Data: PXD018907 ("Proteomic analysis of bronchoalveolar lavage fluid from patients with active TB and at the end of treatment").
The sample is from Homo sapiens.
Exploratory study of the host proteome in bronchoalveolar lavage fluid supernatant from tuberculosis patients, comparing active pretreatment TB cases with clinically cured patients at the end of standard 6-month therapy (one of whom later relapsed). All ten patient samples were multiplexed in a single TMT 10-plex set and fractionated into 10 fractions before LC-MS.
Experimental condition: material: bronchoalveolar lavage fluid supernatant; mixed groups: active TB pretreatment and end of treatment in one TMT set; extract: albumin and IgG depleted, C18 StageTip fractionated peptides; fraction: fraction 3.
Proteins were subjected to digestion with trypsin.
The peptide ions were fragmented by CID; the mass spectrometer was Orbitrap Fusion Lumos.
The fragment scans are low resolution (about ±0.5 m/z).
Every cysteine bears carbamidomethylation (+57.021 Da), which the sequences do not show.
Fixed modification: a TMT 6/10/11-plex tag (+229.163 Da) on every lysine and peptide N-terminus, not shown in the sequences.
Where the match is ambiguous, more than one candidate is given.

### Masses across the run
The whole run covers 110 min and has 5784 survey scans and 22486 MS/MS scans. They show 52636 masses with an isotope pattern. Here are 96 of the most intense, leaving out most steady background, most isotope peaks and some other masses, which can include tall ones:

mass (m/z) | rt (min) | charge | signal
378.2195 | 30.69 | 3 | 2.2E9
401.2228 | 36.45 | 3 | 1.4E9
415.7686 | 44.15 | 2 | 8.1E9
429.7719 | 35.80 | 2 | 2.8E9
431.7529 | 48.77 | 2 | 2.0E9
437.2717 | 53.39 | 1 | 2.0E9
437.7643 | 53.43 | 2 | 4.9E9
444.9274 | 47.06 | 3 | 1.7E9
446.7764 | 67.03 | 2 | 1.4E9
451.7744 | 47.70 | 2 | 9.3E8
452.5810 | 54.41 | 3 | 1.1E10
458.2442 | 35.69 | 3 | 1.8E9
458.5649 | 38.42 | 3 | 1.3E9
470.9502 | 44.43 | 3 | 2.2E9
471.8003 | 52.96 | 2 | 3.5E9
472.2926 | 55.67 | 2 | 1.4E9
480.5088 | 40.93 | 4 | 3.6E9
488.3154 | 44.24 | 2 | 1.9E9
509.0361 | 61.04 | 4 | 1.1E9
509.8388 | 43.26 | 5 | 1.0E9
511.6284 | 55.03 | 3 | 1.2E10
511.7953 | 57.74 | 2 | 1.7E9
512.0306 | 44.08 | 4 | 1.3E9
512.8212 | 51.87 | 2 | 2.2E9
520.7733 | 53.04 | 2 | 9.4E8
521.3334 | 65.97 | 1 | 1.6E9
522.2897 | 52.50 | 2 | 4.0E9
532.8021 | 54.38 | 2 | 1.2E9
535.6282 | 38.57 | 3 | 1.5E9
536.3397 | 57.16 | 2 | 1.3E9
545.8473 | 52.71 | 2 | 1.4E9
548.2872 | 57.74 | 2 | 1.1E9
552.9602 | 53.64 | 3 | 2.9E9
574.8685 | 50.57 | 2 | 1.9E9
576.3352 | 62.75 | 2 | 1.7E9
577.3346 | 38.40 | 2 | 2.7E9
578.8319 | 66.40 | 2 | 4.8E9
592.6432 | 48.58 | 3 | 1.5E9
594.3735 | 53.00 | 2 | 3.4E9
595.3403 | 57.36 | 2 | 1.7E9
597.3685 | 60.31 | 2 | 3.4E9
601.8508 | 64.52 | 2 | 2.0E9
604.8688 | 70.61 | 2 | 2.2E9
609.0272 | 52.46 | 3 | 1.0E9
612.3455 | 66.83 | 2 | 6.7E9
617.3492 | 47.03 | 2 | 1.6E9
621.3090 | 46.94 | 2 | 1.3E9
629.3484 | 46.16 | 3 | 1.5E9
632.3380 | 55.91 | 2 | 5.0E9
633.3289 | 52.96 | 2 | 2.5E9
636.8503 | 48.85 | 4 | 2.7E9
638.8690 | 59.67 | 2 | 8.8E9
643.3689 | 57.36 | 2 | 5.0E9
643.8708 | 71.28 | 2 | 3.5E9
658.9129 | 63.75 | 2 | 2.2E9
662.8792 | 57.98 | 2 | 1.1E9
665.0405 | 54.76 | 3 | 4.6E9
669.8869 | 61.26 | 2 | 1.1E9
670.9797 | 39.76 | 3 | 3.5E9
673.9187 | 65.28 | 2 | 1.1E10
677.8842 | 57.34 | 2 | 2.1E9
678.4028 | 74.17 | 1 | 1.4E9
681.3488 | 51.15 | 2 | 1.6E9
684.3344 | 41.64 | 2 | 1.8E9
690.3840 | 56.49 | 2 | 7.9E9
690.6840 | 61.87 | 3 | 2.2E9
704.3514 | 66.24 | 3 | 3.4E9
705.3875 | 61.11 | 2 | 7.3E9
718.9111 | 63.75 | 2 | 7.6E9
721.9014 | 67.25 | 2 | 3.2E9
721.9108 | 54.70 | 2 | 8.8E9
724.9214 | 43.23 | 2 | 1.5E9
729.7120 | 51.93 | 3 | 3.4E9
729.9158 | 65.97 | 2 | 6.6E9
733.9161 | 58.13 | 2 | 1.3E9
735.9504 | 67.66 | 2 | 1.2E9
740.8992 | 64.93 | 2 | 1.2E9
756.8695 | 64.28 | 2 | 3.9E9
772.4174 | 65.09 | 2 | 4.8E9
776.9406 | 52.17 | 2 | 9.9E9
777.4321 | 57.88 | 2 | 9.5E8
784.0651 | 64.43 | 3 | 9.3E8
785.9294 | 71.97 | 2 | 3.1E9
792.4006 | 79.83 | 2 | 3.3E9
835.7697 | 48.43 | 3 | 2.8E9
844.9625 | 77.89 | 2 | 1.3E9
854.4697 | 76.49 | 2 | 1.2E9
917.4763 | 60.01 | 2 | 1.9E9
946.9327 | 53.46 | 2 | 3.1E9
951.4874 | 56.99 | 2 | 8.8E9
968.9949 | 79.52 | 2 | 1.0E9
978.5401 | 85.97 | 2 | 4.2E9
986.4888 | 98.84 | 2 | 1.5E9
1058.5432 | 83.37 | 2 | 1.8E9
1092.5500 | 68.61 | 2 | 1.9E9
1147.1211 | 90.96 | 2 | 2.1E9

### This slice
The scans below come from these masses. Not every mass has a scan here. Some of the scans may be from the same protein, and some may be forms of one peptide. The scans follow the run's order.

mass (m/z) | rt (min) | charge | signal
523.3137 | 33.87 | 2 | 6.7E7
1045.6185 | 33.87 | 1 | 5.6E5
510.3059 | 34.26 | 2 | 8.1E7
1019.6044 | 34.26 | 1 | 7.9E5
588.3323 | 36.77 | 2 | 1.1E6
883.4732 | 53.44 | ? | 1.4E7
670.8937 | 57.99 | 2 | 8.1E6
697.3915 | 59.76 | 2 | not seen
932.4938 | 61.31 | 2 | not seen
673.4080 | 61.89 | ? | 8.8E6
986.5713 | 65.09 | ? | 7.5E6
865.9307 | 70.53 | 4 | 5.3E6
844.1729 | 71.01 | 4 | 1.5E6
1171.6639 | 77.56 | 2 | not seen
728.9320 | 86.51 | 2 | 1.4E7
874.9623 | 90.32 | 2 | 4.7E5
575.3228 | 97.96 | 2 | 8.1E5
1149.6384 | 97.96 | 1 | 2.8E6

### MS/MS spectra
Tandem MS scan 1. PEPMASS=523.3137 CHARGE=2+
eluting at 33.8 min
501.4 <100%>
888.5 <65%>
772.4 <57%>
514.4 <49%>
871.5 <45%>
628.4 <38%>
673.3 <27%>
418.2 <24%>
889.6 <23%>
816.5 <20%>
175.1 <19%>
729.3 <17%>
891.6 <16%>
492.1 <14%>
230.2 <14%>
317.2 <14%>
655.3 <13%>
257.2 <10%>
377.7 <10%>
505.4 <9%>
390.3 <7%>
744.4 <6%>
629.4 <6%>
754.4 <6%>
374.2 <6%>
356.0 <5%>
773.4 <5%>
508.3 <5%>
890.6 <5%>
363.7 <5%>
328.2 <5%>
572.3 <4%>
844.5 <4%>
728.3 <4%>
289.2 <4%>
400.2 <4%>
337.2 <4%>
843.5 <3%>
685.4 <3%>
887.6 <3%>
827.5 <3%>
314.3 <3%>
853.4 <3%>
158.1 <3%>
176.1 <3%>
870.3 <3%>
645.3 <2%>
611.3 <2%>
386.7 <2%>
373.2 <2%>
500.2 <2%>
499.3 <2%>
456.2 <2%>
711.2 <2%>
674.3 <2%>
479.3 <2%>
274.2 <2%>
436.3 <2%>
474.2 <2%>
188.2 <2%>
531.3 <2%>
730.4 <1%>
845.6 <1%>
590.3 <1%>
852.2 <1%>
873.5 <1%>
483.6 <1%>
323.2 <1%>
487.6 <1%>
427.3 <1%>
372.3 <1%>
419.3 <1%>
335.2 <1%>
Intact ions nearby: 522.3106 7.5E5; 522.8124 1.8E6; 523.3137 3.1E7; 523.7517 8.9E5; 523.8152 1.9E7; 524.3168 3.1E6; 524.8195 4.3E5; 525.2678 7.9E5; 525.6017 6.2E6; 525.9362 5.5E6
Top candidate: STPGTVVR
How sure: almost certain, 99%
Peak annotations: y1-NH3 (158.1), y1 (175.1), y2-NH3 or y5-H2O 2+ (257.2), y2 (274.2), a1 (289.2), b1 (317.2), y3 (373.2), a2 (390.3), b2-H2O (400.2), b2 (418.2), b2 13C (419.3), precursor-H2O 2+ (514.4), b4 (572.3), y6-NH3 (611.3), y6 (628.4), y6 13C (629.4), b5-H2O (655.3), b5 (673.3), b5 13C (674.3), y7 (729.3), y7 13C (730.4), b6-H2O (754.4), b6 (772.4), b6 13C (773.4), a7 (843.5), b7-H2O (853.4), b7 (871.5)

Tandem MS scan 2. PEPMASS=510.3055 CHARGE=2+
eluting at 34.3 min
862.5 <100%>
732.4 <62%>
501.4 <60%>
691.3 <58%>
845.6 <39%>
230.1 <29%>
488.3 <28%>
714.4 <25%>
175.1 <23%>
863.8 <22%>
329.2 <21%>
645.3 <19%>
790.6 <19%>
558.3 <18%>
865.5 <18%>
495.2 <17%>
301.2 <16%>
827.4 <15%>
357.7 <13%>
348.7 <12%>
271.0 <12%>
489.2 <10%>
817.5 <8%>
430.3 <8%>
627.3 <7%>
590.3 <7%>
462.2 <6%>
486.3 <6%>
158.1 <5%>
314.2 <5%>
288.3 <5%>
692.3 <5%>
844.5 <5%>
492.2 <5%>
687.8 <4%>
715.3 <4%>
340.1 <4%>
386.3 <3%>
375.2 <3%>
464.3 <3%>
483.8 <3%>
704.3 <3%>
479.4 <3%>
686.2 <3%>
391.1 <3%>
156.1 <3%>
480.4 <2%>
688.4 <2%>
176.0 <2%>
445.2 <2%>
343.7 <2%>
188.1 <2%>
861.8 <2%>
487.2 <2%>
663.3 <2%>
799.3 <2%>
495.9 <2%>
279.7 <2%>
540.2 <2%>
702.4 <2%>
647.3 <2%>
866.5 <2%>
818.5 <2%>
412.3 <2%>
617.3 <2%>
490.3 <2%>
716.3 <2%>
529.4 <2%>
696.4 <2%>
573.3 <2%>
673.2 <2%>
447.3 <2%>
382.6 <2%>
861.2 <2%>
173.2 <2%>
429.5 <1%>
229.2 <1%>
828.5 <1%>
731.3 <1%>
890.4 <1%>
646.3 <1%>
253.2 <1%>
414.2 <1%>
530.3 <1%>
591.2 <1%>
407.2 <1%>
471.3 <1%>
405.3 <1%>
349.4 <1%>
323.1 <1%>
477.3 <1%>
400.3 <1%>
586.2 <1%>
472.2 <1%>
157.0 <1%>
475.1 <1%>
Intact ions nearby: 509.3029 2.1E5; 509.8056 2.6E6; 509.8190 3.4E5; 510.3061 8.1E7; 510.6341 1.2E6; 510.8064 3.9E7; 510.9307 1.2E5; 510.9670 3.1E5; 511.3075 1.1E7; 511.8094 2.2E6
Top candidate: VTQSSIR
How sure: almost certain, 99%
Peak annotations: y1-NH3 (158.1), y1 (175.1), y2 (288.3), a1 (301.2), b1 (329.2), y3 (375.2), b2 (430.3), y4-NH3 (445.2), y4 (462.2), precursor-H2O 2+ (501.4), b3 (558.3), y5 (590.3), y5 13C (591.2), b4-H2O (627.3), b4 (645.3), b4 13C (646.3), y6 (691.3), y6 13C (692.3), a5 (704.3), b5-H2O (714.4), b5 (732.4), b6-H2O (827.4), b6 (845.6)

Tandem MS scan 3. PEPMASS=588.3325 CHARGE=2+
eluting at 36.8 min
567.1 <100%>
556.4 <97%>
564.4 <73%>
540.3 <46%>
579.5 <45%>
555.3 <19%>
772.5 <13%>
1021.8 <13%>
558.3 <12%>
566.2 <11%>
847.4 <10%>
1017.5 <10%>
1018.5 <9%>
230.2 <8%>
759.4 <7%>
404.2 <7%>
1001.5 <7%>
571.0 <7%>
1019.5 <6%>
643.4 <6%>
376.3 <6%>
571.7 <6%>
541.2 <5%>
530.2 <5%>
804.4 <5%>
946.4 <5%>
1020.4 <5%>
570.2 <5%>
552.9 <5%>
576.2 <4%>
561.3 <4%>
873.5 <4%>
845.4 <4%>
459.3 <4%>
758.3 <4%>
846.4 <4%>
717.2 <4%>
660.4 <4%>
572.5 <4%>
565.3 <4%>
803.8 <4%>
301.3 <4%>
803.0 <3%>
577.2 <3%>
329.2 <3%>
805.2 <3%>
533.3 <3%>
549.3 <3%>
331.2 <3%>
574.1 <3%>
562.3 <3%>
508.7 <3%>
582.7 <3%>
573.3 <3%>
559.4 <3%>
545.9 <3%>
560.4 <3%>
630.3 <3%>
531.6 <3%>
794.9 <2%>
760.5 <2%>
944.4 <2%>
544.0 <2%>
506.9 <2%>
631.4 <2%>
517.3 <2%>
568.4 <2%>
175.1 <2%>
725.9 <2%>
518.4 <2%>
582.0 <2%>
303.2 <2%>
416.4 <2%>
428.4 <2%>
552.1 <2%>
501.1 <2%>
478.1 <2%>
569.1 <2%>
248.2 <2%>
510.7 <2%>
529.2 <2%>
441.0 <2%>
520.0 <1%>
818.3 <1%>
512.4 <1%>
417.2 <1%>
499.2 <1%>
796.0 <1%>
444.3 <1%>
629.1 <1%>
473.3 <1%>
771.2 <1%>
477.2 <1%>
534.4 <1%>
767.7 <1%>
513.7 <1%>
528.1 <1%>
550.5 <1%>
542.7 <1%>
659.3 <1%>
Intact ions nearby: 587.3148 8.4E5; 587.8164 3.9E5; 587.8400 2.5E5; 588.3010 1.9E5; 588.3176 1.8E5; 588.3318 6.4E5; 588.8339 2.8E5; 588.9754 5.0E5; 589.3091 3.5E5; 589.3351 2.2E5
Top candidate: TQAIETAGR
How sure: highly likely, 90%
Peak annotations: y1 (175.1), b1 (331.2), y4 (404.2), b2 (459.3), b3 (530.2), y5 (533.3), y5 13C (534.4), precursor-H2O 2+ (579.5), b4 (643.4), b5 (772.5), b6 (873.5), b8 (1001.5)

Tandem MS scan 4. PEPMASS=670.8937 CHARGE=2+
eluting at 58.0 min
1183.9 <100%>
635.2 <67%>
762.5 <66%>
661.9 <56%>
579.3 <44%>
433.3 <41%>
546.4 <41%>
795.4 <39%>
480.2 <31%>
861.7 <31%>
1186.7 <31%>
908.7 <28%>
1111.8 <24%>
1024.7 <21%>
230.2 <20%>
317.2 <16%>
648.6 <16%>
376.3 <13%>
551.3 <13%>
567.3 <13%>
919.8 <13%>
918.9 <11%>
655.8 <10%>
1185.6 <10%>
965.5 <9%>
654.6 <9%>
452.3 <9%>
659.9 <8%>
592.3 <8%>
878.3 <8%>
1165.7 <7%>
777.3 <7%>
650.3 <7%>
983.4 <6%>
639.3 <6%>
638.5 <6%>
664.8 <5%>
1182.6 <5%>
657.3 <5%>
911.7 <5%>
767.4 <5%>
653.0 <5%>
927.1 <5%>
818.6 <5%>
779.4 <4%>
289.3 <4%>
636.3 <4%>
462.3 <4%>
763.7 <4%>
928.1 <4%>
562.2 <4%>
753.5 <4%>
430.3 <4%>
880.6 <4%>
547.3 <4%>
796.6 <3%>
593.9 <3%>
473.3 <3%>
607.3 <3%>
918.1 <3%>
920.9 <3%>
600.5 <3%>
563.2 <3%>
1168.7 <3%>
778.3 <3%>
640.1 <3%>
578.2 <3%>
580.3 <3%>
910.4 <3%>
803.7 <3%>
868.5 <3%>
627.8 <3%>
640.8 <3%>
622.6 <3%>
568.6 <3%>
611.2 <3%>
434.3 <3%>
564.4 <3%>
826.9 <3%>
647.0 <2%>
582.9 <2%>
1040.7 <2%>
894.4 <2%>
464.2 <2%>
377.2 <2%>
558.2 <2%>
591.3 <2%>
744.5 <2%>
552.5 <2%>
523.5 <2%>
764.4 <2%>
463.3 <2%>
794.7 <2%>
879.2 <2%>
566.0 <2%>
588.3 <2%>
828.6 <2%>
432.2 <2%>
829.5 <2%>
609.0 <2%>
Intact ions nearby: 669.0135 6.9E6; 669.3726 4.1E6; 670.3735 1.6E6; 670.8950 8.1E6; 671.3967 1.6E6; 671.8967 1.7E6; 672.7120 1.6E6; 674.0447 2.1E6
Top candidate: SYVSEIGK
How sure: almost certain, 99%
Peak annotations: a1 (289.3), b1 (317.2), y1 (376.3), y1 13C (377.2), y2 (433.3), y2 13C (434.3), a2 (452.3), b2-H2O (462.3), b2 (480.2), y3 (546.4), y3 13C (547.3), a3 (551.3), b3 (579.3), b3 13C (580.3), precursor-H2O 2+ (661.9), y5-H2O (744.5), y5 (762.5), y5 13C (763.7), b5 (795.4), b5 13C (796.6), y6 (861.7), a6 (880.6), b6 (908.7), b7 (965.5), y7 (1024.7)

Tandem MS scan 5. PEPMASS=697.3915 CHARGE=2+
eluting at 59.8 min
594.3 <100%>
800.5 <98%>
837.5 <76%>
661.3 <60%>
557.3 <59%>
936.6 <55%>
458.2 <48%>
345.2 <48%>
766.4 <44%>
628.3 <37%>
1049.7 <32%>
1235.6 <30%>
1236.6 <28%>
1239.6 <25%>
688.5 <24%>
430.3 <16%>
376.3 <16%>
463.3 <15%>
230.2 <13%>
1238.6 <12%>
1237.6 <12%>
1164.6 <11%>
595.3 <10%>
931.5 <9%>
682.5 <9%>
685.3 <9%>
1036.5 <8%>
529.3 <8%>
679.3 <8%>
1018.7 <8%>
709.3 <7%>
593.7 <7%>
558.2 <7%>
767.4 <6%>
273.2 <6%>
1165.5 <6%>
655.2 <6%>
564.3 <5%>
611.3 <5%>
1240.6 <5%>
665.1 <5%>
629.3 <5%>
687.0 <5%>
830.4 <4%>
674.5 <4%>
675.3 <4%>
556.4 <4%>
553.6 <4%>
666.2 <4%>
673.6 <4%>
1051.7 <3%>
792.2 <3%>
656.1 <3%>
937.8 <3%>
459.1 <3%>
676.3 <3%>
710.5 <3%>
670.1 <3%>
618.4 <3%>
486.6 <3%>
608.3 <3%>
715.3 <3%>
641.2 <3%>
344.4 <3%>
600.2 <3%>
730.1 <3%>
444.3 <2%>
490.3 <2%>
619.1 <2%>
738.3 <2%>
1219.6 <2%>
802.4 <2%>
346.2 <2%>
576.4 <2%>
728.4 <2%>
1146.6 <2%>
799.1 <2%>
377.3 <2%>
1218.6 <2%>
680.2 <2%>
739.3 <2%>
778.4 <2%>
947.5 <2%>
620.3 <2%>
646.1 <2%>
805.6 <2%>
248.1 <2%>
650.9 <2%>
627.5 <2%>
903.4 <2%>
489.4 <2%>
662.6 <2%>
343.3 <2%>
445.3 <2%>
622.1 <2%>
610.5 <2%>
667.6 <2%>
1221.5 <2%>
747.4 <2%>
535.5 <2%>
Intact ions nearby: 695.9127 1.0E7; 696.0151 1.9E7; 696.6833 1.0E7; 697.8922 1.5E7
Top candidate: DIVAGDMSK
How sure: almost certain, 99%
Peak annotations: b1 (345.2), y1 (376.3), y1 13C (377.3), a2 (430.3), b2 (458.2), b2 13C (459.1), y2 (463.3), a3 (529.3), b3 (557.3), b3 13C (558.2), y3-H2O (576.4), y3 (594.3), y3 13C (595.3), b4 (628.3), b4 13C (629.3), b5 (685.3), precursor-H2O 2+ (688.5), y4 (709.3), y4 13C (710.5), y5 (766.4), y5 13C (767.4), b6 (800.5), y6 (837.5), b7 (931.5), y7 (936.6), y8 (1049.7)

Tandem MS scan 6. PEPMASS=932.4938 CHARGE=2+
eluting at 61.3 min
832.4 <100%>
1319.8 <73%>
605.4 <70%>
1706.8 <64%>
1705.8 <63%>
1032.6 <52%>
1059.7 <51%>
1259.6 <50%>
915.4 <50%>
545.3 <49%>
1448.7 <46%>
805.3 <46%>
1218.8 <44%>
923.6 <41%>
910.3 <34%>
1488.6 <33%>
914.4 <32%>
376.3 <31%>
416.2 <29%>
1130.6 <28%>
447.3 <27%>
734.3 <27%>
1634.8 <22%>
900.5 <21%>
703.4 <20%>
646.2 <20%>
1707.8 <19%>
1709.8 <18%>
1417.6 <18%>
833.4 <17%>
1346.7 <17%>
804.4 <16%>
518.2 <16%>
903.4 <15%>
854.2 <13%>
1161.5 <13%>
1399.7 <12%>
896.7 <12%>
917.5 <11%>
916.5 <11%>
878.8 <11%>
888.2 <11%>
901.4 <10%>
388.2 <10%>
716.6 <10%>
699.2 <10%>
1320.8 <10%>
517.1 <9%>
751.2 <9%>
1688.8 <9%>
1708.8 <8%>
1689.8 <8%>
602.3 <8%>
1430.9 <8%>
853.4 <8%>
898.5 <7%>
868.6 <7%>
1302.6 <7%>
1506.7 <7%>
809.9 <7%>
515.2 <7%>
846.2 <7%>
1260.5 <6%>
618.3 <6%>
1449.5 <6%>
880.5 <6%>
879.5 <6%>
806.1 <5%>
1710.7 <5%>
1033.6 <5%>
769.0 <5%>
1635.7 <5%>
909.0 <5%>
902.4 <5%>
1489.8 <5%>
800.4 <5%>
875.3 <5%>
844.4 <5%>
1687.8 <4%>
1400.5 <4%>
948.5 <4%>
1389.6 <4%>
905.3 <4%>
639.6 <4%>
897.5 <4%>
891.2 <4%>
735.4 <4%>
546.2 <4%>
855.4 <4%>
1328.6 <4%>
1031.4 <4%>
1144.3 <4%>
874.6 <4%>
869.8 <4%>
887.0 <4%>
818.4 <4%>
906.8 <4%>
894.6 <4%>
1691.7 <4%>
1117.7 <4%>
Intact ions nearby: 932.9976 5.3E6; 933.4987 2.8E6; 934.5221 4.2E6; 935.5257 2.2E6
Top candidate: WETGEVQAQ(deam)SAAK
How sure: almost certain, 99%
Peak annotations: y1 (376.3), a1 (388.2), b1 (416.2), y2 (447.3), a2 or y8 2+ (517.1), b2 (545.3), b2 13C (546.2), y4 (605.4), a3 (618.3), b3 (646.2), b4 (703.4), y5 (734.3), y5 13C (735.4), a5 (804.4), y6 (805.3), b5 (832.4), b5 13C (833.4), a6 (903.4), precursor-H2O 2+ (923.6), y8 (1032.6), y8 13C (1033.6), b8 (1130.6), y9 (1161.5), y10 (1218.8), b9 (1259.6), b9 13C (1260.5), y11-NH3 (1302.6), y11 (1319.8), y11 13C (1320.8), b10-H2O (1328.6), b10 (1346.7), b11-H2O (1399.7), b11-H2O 13C (1400.5), b11 (1417.6), y12-H2O (1430.9), y12 (1448.7), y12 13C (1449.5), b12 (1488.6), b12 13C (1489.8)

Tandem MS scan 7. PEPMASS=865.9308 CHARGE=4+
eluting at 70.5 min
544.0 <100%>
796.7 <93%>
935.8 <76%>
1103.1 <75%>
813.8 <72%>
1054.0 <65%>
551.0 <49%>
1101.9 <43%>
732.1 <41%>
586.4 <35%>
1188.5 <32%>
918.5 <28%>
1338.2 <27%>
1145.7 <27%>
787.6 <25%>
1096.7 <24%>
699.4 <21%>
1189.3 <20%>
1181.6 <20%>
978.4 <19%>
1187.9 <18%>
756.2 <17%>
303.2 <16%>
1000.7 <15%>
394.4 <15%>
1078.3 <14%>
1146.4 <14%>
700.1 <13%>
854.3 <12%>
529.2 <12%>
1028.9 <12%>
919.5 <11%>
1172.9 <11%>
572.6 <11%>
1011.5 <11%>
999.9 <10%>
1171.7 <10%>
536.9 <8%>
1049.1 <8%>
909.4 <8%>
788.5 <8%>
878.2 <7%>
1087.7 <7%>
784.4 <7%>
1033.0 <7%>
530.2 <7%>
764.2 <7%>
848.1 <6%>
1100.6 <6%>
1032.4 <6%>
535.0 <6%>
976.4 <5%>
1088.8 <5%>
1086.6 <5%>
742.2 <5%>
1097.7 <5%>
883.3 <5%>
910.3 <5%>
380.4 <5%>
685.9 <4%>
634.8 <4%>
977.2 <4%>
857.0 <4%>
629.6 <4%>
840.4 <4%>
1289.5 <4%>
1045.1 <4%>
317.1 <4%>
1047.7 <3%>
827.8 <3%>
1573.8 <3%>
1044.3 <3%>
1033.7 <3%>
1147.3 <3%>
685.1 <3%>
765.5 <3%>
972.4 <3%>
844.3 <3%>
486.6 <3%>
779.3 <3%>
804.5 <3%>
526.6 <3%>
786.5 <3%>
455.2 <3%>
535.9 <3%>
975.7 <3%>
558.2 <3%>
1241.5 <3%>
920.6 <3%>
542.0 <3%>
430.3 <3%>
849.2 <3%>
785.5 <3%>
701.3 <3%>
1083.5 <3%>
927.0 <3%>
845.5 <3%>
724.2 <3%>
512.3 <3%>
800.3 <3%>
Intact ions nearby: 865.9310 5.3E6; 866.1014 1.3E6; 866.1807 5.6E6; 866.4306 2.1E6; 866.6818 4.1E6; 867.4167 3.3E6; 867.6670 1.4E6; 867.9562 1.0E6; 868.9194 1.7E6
Top candidate: SLKPSEAPELDEDEGFGDWSQRPEQR
How sure: almost certain, 99%
Peak annotations: y2 (303.2), b1 (317.1), b3 2+ (394.4), b2 (430.3), y4-NH3 (512.3), y4 (529.2), y8 2+ (544.0), b6 2+ (551.0), b7 2+ (586.4), b9 2+ (699.4), y12 2+ or y18 3+ (732.1), b10 2+ (756.2), b3 (787.6), b3 13C (788.5), y13 2+ (796.7), b11 2+ (813.8), y15 2+ (918.5), b13 2+ (935.8), b22 3+ (978.4), b14 2+ (999.9), y24 3+ (1011.5), b15 2+ (1028.9), y25 3+ (1049.1), b24 3+ (1054.0), y8 (1086.6), b6 (1100.6), b16 2+ (1101.9), y19 2+ (1145.7), b7 (1171.7), b18 2+ (1188.5)

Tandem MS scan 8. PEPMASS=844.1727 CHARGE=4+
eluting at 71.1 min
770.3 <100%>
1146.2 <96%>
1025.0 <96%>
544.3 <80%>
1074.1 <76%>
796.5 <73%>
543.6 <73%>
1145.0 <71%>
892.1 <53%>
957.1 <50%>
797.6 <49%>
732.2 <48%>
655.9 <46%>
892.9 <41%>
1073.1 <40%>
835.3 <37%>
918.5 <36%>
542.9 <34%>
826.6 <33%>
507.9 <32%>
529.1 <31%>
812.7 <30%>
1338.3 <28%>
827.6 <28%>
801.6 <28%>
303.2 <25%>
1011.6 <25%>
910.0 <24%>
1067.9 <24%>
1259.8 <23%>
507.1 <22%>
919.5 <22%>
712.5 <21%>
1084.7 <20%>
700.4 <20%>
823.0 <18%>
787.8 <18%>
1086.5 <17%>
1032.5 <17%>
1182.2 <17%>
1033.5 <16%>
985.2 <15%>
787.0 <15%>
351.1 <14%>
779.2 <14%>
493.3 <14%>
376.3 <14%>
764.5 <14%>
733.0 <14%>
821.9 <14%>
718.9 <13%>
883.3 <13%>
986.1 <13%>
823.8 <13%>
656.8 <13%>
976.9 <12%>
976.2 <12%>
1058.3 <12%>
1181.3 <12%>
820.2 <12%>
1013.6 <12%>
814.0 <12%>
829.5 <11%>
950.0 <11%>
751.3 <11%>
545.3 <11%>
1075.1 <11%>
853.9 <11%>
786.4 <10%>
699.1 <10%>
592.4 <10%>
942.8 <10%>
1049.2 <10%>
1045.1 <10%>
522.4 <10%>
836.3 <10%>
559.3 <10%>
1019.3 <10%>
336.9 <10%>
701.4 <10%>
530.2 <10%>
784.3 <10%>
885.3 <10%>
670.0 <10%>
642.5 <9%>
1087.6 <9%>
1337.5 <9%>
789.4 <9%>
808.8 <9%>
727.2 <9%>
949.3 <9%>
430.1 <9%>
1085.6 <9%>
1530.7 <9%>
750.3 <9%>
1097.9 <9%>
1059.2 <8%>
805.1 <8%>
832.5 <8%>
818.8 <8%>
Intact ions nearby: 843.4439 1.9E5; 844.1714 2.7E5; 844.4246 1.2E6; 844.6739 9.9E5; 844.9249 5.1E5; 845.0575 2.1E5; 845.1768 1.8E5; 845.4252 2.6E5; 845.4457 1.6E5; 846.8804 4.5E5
Relative to scan 7, the neutral mass is about 87.03 Da lighter. Shared peaks include scan 7's y2, y4, y8, y13 2+ and y15 2+. Moved by the same mass, divided by the ion's charge: scan 7's b3 to 700.4 (b2 here), b6 to 1013.6 (b5 here), b7 to 1084.7 (b6 here), b7 2+ to 542.9 (b6 2+ here), b9 2+ to 655.9 (b8 2+ here).
Top candidate: LKPSEAPELDEDEGFGDWSQRPEQR
How sure: almost certain, 99%
Peak annotations: y2 (303.2), y4 (529.1), y4 13C (530.2), b6 2+ (542.9), b8 2+ (655.9), b2 (700.4), b2 13C (701.4), b9 2+ (712.5), y12 2+ (732.2), b10 2+ (770.3), y13 2+ (796.5), b12 2+ (892.1), y15 2+ (918.5), y16 2+ or b14-H2O 2+ (976.2), b14 2+ (985.2), b5 (1013.6), y17 2+ (1032.5), b6 (1084.7), b6 13C (1085.6), y8 (1086.5), y8 13C (1087.6), b17 2+ (1145.0), y20 2+ (1181.3), y23 2+ (1337.5)

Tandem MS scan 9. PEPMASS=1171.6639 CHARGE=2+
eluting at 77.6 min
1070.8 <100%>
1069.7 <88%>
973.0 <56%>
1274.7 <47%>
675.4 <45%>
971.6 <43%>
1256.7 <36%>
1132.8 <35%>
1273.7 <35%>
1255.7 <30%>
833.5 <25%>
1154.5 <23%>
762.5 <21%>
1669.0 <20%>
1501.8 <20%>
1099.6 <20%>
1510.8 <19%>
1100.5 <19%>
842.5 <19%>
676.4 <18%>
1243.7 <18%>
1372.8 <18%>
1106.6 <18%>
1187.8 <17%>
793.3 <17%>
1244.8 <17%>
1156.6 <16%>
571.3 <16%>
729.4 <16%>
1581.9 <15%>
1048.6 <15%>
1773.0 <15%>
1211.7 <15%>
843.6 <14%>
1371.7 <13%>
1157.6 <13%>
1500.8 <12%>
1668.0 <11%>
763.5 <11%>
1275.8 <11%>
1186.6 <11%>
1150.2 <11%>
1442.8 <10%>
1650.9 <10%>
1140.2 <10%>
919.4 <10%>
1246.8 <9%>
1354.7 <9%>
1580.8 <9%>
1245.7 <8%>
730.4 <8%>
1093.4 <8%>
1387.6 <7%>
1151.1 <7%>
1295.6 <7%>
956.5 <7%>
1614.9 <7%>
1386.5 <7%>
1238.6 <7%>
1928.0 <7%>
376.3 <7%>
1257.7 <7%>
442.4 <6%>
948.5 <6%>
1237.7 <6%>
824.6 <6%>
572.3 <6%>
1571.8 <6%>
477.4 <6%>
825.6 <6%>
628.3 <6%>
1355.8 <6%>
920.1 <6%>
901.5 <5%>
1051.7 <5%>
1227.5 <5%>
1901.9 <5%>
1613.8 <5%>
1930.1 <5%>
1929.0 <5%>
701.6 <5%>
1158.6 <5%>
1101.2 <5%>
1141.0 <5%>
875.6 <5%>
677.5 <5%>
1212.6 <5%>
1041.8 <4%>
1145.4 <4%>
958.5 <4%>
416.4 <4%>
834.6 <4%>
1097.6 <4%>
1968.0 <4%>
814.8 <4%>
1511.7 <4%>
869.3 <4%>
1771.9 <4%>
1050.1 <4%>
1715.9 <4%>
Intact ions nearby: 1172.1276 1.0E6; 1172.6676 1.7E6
Top candidate: VLEGTIEQSSPPLSPTTK
How sure: almost certain, 99%
Peak annotations: y1 (376.3), b2 (442.4), y2 (477.4), b3 (571.3), b3 13C (572.3), b4 (628.3), y4 (675.4), y4 13C (676.4), b5 (729.4), b5 13C (730.4), y5 (762.5), y5 13C (763.5), b6-H2O (824.6), b6 (842.5), y6 (875.6), b7 (971.6), y8-H2O (1051.7), y8 (1069.7), b8 (1099.6), y9 (1156.6), y9 13C (1157.6), b9 (1186.6), y10 (1243.7), y10 13C (1244.8), b10-H2O (1255.7), b10-NH3 (1256.7), b10-NH3 13C (1257.7), b10 (1273.7), y11-NH3 (1354.7), y11-NH3 13C (1355.8), y11 (1371.7), y12 (1500.8), b13 (1580.8), y13 (1613.8), b14-NH3 (1650.9), b14 (1668.0), y15 (1771.9)

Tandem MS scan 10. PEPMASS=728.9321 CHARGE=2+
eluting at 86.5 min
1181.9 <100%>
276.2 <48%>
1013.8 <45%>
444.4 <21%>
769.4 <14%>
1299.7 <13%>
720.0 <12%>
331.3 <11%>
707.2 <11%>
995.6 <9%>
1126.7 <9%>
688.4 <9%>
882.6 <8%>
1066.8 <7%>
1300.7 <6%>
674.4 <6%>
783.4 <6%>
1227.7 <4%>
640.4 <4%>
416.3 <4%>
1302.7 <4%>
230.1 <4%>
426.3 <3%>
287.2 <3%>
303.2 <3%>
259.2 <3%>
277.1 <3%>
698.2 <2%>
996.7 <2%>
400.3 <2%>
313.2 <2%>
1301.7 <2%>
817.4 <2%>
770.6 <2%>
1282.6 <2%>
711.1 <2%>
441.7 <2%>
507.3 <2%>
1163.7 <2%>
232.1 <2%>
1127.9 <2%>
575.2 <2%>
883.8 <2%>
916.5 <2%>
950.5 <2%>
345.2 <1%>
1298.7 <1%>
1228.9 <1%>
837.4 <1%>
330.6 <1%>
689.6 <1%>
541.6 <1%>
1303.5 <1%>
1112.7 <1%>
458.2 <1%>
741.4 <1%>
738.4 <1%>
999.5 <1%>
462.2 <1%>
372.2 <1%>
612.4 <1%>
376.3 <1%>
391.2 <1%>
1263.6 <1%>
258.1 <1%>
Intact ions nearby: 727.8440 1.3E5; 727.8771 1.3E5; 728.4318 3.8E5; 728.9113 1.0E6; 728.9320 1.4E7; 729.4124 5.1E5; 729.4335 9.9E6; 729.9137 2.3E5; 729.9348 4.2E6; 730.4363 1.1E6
Top candidate: TLPVELLADTR
How sure: almost certain, 99%
Peak annotations: y2-NH3 (259.2), y2 (276.2), a1 (303.2), b1 (331.3), y7-H2O 2+ (400.3), a2 (416.3), b2-H2O (426.3), b2 (444.4), b4 (640.4), y6 (688.4), y6 13C (689.6), precursor-H2O 2+ (720.0), b5 (769.4), b5 13C (770.6), y7 (817.4), b6 (882.6), b7 (995.6), y9 (1013.8), b8 (1066.8), y10 (1126.7), y10 13C (1127.9), b9 (1181.9), b10 (1282.6)

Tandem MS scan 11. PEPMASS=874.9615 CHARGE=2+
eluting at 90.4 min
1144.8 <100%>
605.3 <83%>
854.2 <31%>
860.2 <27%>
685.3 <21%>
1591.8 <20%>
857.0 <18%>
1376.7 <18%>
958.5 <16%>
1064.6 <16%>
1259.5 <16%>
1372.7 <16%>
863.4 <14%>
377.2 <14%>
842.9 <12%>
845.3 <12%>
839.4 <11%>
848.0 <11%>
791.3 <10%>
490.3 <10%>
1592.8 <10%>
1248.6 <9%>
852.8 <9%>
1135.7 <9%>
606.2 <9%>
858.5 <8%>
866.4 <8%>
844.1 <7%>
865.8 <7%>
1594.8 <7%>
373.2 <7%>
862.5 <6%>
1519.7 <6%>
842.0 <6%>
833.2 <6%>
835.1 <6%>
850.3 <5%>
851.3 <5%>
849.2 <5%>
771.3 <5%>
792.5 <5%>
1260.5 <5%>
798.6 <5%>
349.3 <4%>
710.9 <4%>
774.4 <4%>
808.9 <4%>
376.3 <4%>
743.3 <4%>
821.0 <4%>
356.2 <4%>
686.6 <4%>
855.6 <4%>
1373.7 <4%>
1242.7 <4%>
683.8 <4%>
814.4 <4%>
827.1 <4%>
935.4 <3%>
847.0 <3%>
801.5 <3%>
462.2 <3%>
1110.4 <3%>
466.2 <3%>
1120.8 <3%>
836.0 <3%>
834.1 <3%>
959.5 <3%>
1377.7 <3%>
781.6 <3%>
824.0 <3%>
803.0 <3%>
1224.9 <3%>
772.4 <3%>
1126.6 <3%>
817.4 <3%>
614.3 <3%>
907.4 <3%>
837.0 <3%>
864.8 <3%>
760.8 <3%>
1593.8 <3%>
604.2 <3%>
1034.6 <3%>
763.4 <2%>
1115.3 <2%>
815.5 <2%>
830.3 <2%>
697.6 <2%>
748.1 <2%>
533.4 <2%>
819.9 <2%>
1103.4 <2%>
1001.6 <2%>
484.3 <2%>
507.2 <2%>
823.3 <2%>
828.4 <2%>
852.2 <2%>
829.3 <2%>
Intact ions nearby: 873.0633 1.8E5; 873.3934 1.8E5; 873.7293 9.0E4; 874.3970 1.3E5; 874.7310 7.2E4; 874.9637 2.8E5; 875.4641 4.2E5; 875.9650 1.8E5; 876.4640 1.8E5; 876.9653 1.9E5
Top candidate: FLDWSGEALQPTR
How sure: almost certain, 99%
Peak annotations: a1 (349.3), y3-NH3 (356.2), y3 (373.2), b1 (377.2), a2 (462.2), y4-NH3 (484.3), b2 (490.3), b3 (605.3), b3 13C (606.2), y5 (614.3), y6 (685.3), a4 (763.4), b4 (791.3), y7 (814.4), y7 13C (815.5), a5 (850.3), b6 (935.4), y9 (958.5), y9 13C (959.5), b7 (1064.6), y10-H2O (1126.6), b8 (1135.7), y10 (1144.8), b9 (1248.6), y11 (1259.5), y11 13C (1260.5), y12 (1372.7), y12 13C (1373.7), b10 (1376.7), b10 13C (1377.7)

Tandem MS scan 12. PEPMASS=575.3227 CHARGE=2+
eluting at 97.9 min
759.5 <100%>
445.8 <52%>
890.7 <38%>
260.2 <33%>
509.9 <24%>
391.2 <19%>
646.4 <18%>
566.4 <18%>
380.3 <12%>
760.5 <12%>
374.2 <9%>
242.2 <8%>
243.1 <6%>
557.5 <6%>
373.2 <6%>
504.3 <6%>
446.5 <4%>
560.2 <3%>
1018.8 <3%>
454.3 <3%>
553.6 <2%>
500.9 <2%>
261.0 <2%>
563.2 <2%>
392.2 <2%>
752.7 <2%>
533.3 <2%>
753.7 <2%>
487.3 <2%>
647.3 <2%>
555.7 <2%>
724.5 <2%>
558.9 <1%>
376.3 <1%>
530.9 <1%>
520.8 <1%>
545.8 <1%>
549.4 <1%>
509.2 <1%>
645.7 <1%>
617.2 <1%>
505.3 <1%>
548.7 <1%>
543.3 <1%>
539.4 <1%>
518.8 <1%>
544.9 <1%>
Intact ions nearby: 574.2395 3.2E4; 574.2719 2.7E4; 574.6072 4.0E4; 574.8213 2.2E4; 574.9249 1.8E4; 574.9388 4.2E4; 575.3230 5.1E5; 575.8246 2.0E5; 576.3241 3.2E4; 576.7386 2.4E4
Top candidate: DSTLIMQL
How sure: almost certain, 99%
Peak annotations: y2-H2O (242.2), y2 (260.2), y3-H2O (373.2), y3-NH3 (374.2), y3 (391.2), y3 13C (392.2), y4 (504.3), precursor-H2O 2+ (566.4), b4 (646.4), b4 13C (647.3), b5 (759.5), b5 13C (760.5)

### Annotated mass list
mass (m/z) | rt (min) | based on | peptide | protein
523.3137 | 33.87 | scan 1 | STPGTVVR | BPIFB2
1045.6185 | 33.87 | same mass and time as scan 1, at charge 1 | STPGTVVR | BPIFB2
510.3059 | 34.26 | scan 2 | VTQSSIR | BPIFB2
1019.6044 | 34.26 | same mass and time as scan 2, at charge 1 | VTQSSIR | BPIFB2
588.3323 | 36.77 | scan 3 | TQAIETAGR | LSP1
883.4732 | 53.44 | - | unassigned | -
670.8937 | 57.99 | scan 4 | SYVSEIGK | BPIFB2
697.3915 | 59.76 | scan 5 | DIVAGDMSK | LSP1
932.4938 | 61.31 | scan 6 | WETGEVQAQ(deam)SAAK | LSP1
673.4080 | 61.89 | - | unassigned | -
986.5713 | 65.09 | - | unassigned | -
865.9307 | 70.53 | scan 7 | SLKPSEAPELDEDEGFGDWSQRPEQR | LSP1
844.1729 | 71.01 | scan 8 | LKPSEAPELDEDEGFGDWSQRPEQR | LSP1
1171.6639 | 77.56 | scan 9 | VLEGTIEQSSPPLSPTTK | LSP1
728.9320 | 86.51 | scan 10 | TLPVELLADTR | BPIFB2
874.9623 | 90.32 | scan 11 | FLDWSGEALQPTR | BPIFB2
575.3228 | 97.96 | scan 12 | DSTLIMQL | YWHAE (or a close relative)
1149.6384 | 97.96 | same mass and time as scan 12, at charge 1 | DSTLIMQL | YWHAE (or a close relative)

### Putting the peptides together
- Scans 1, 2, 4, 10 and 11: 5 peptides of BPI fold-containing family B member 2 (BPIFB2, Q8N4F0). These scans cover residues 21-28, 35-42, 56-68 and 111-128 of its 458 residues.
- Scans 3, 5, 6, 7, 8 and 9: 6 peptides of Lymphocyte-specific protein 1 (LSP1, P33241). These scans cover residues 66-91, 180-197, 235-243, 267-279 and 285-293 of its 339 residues.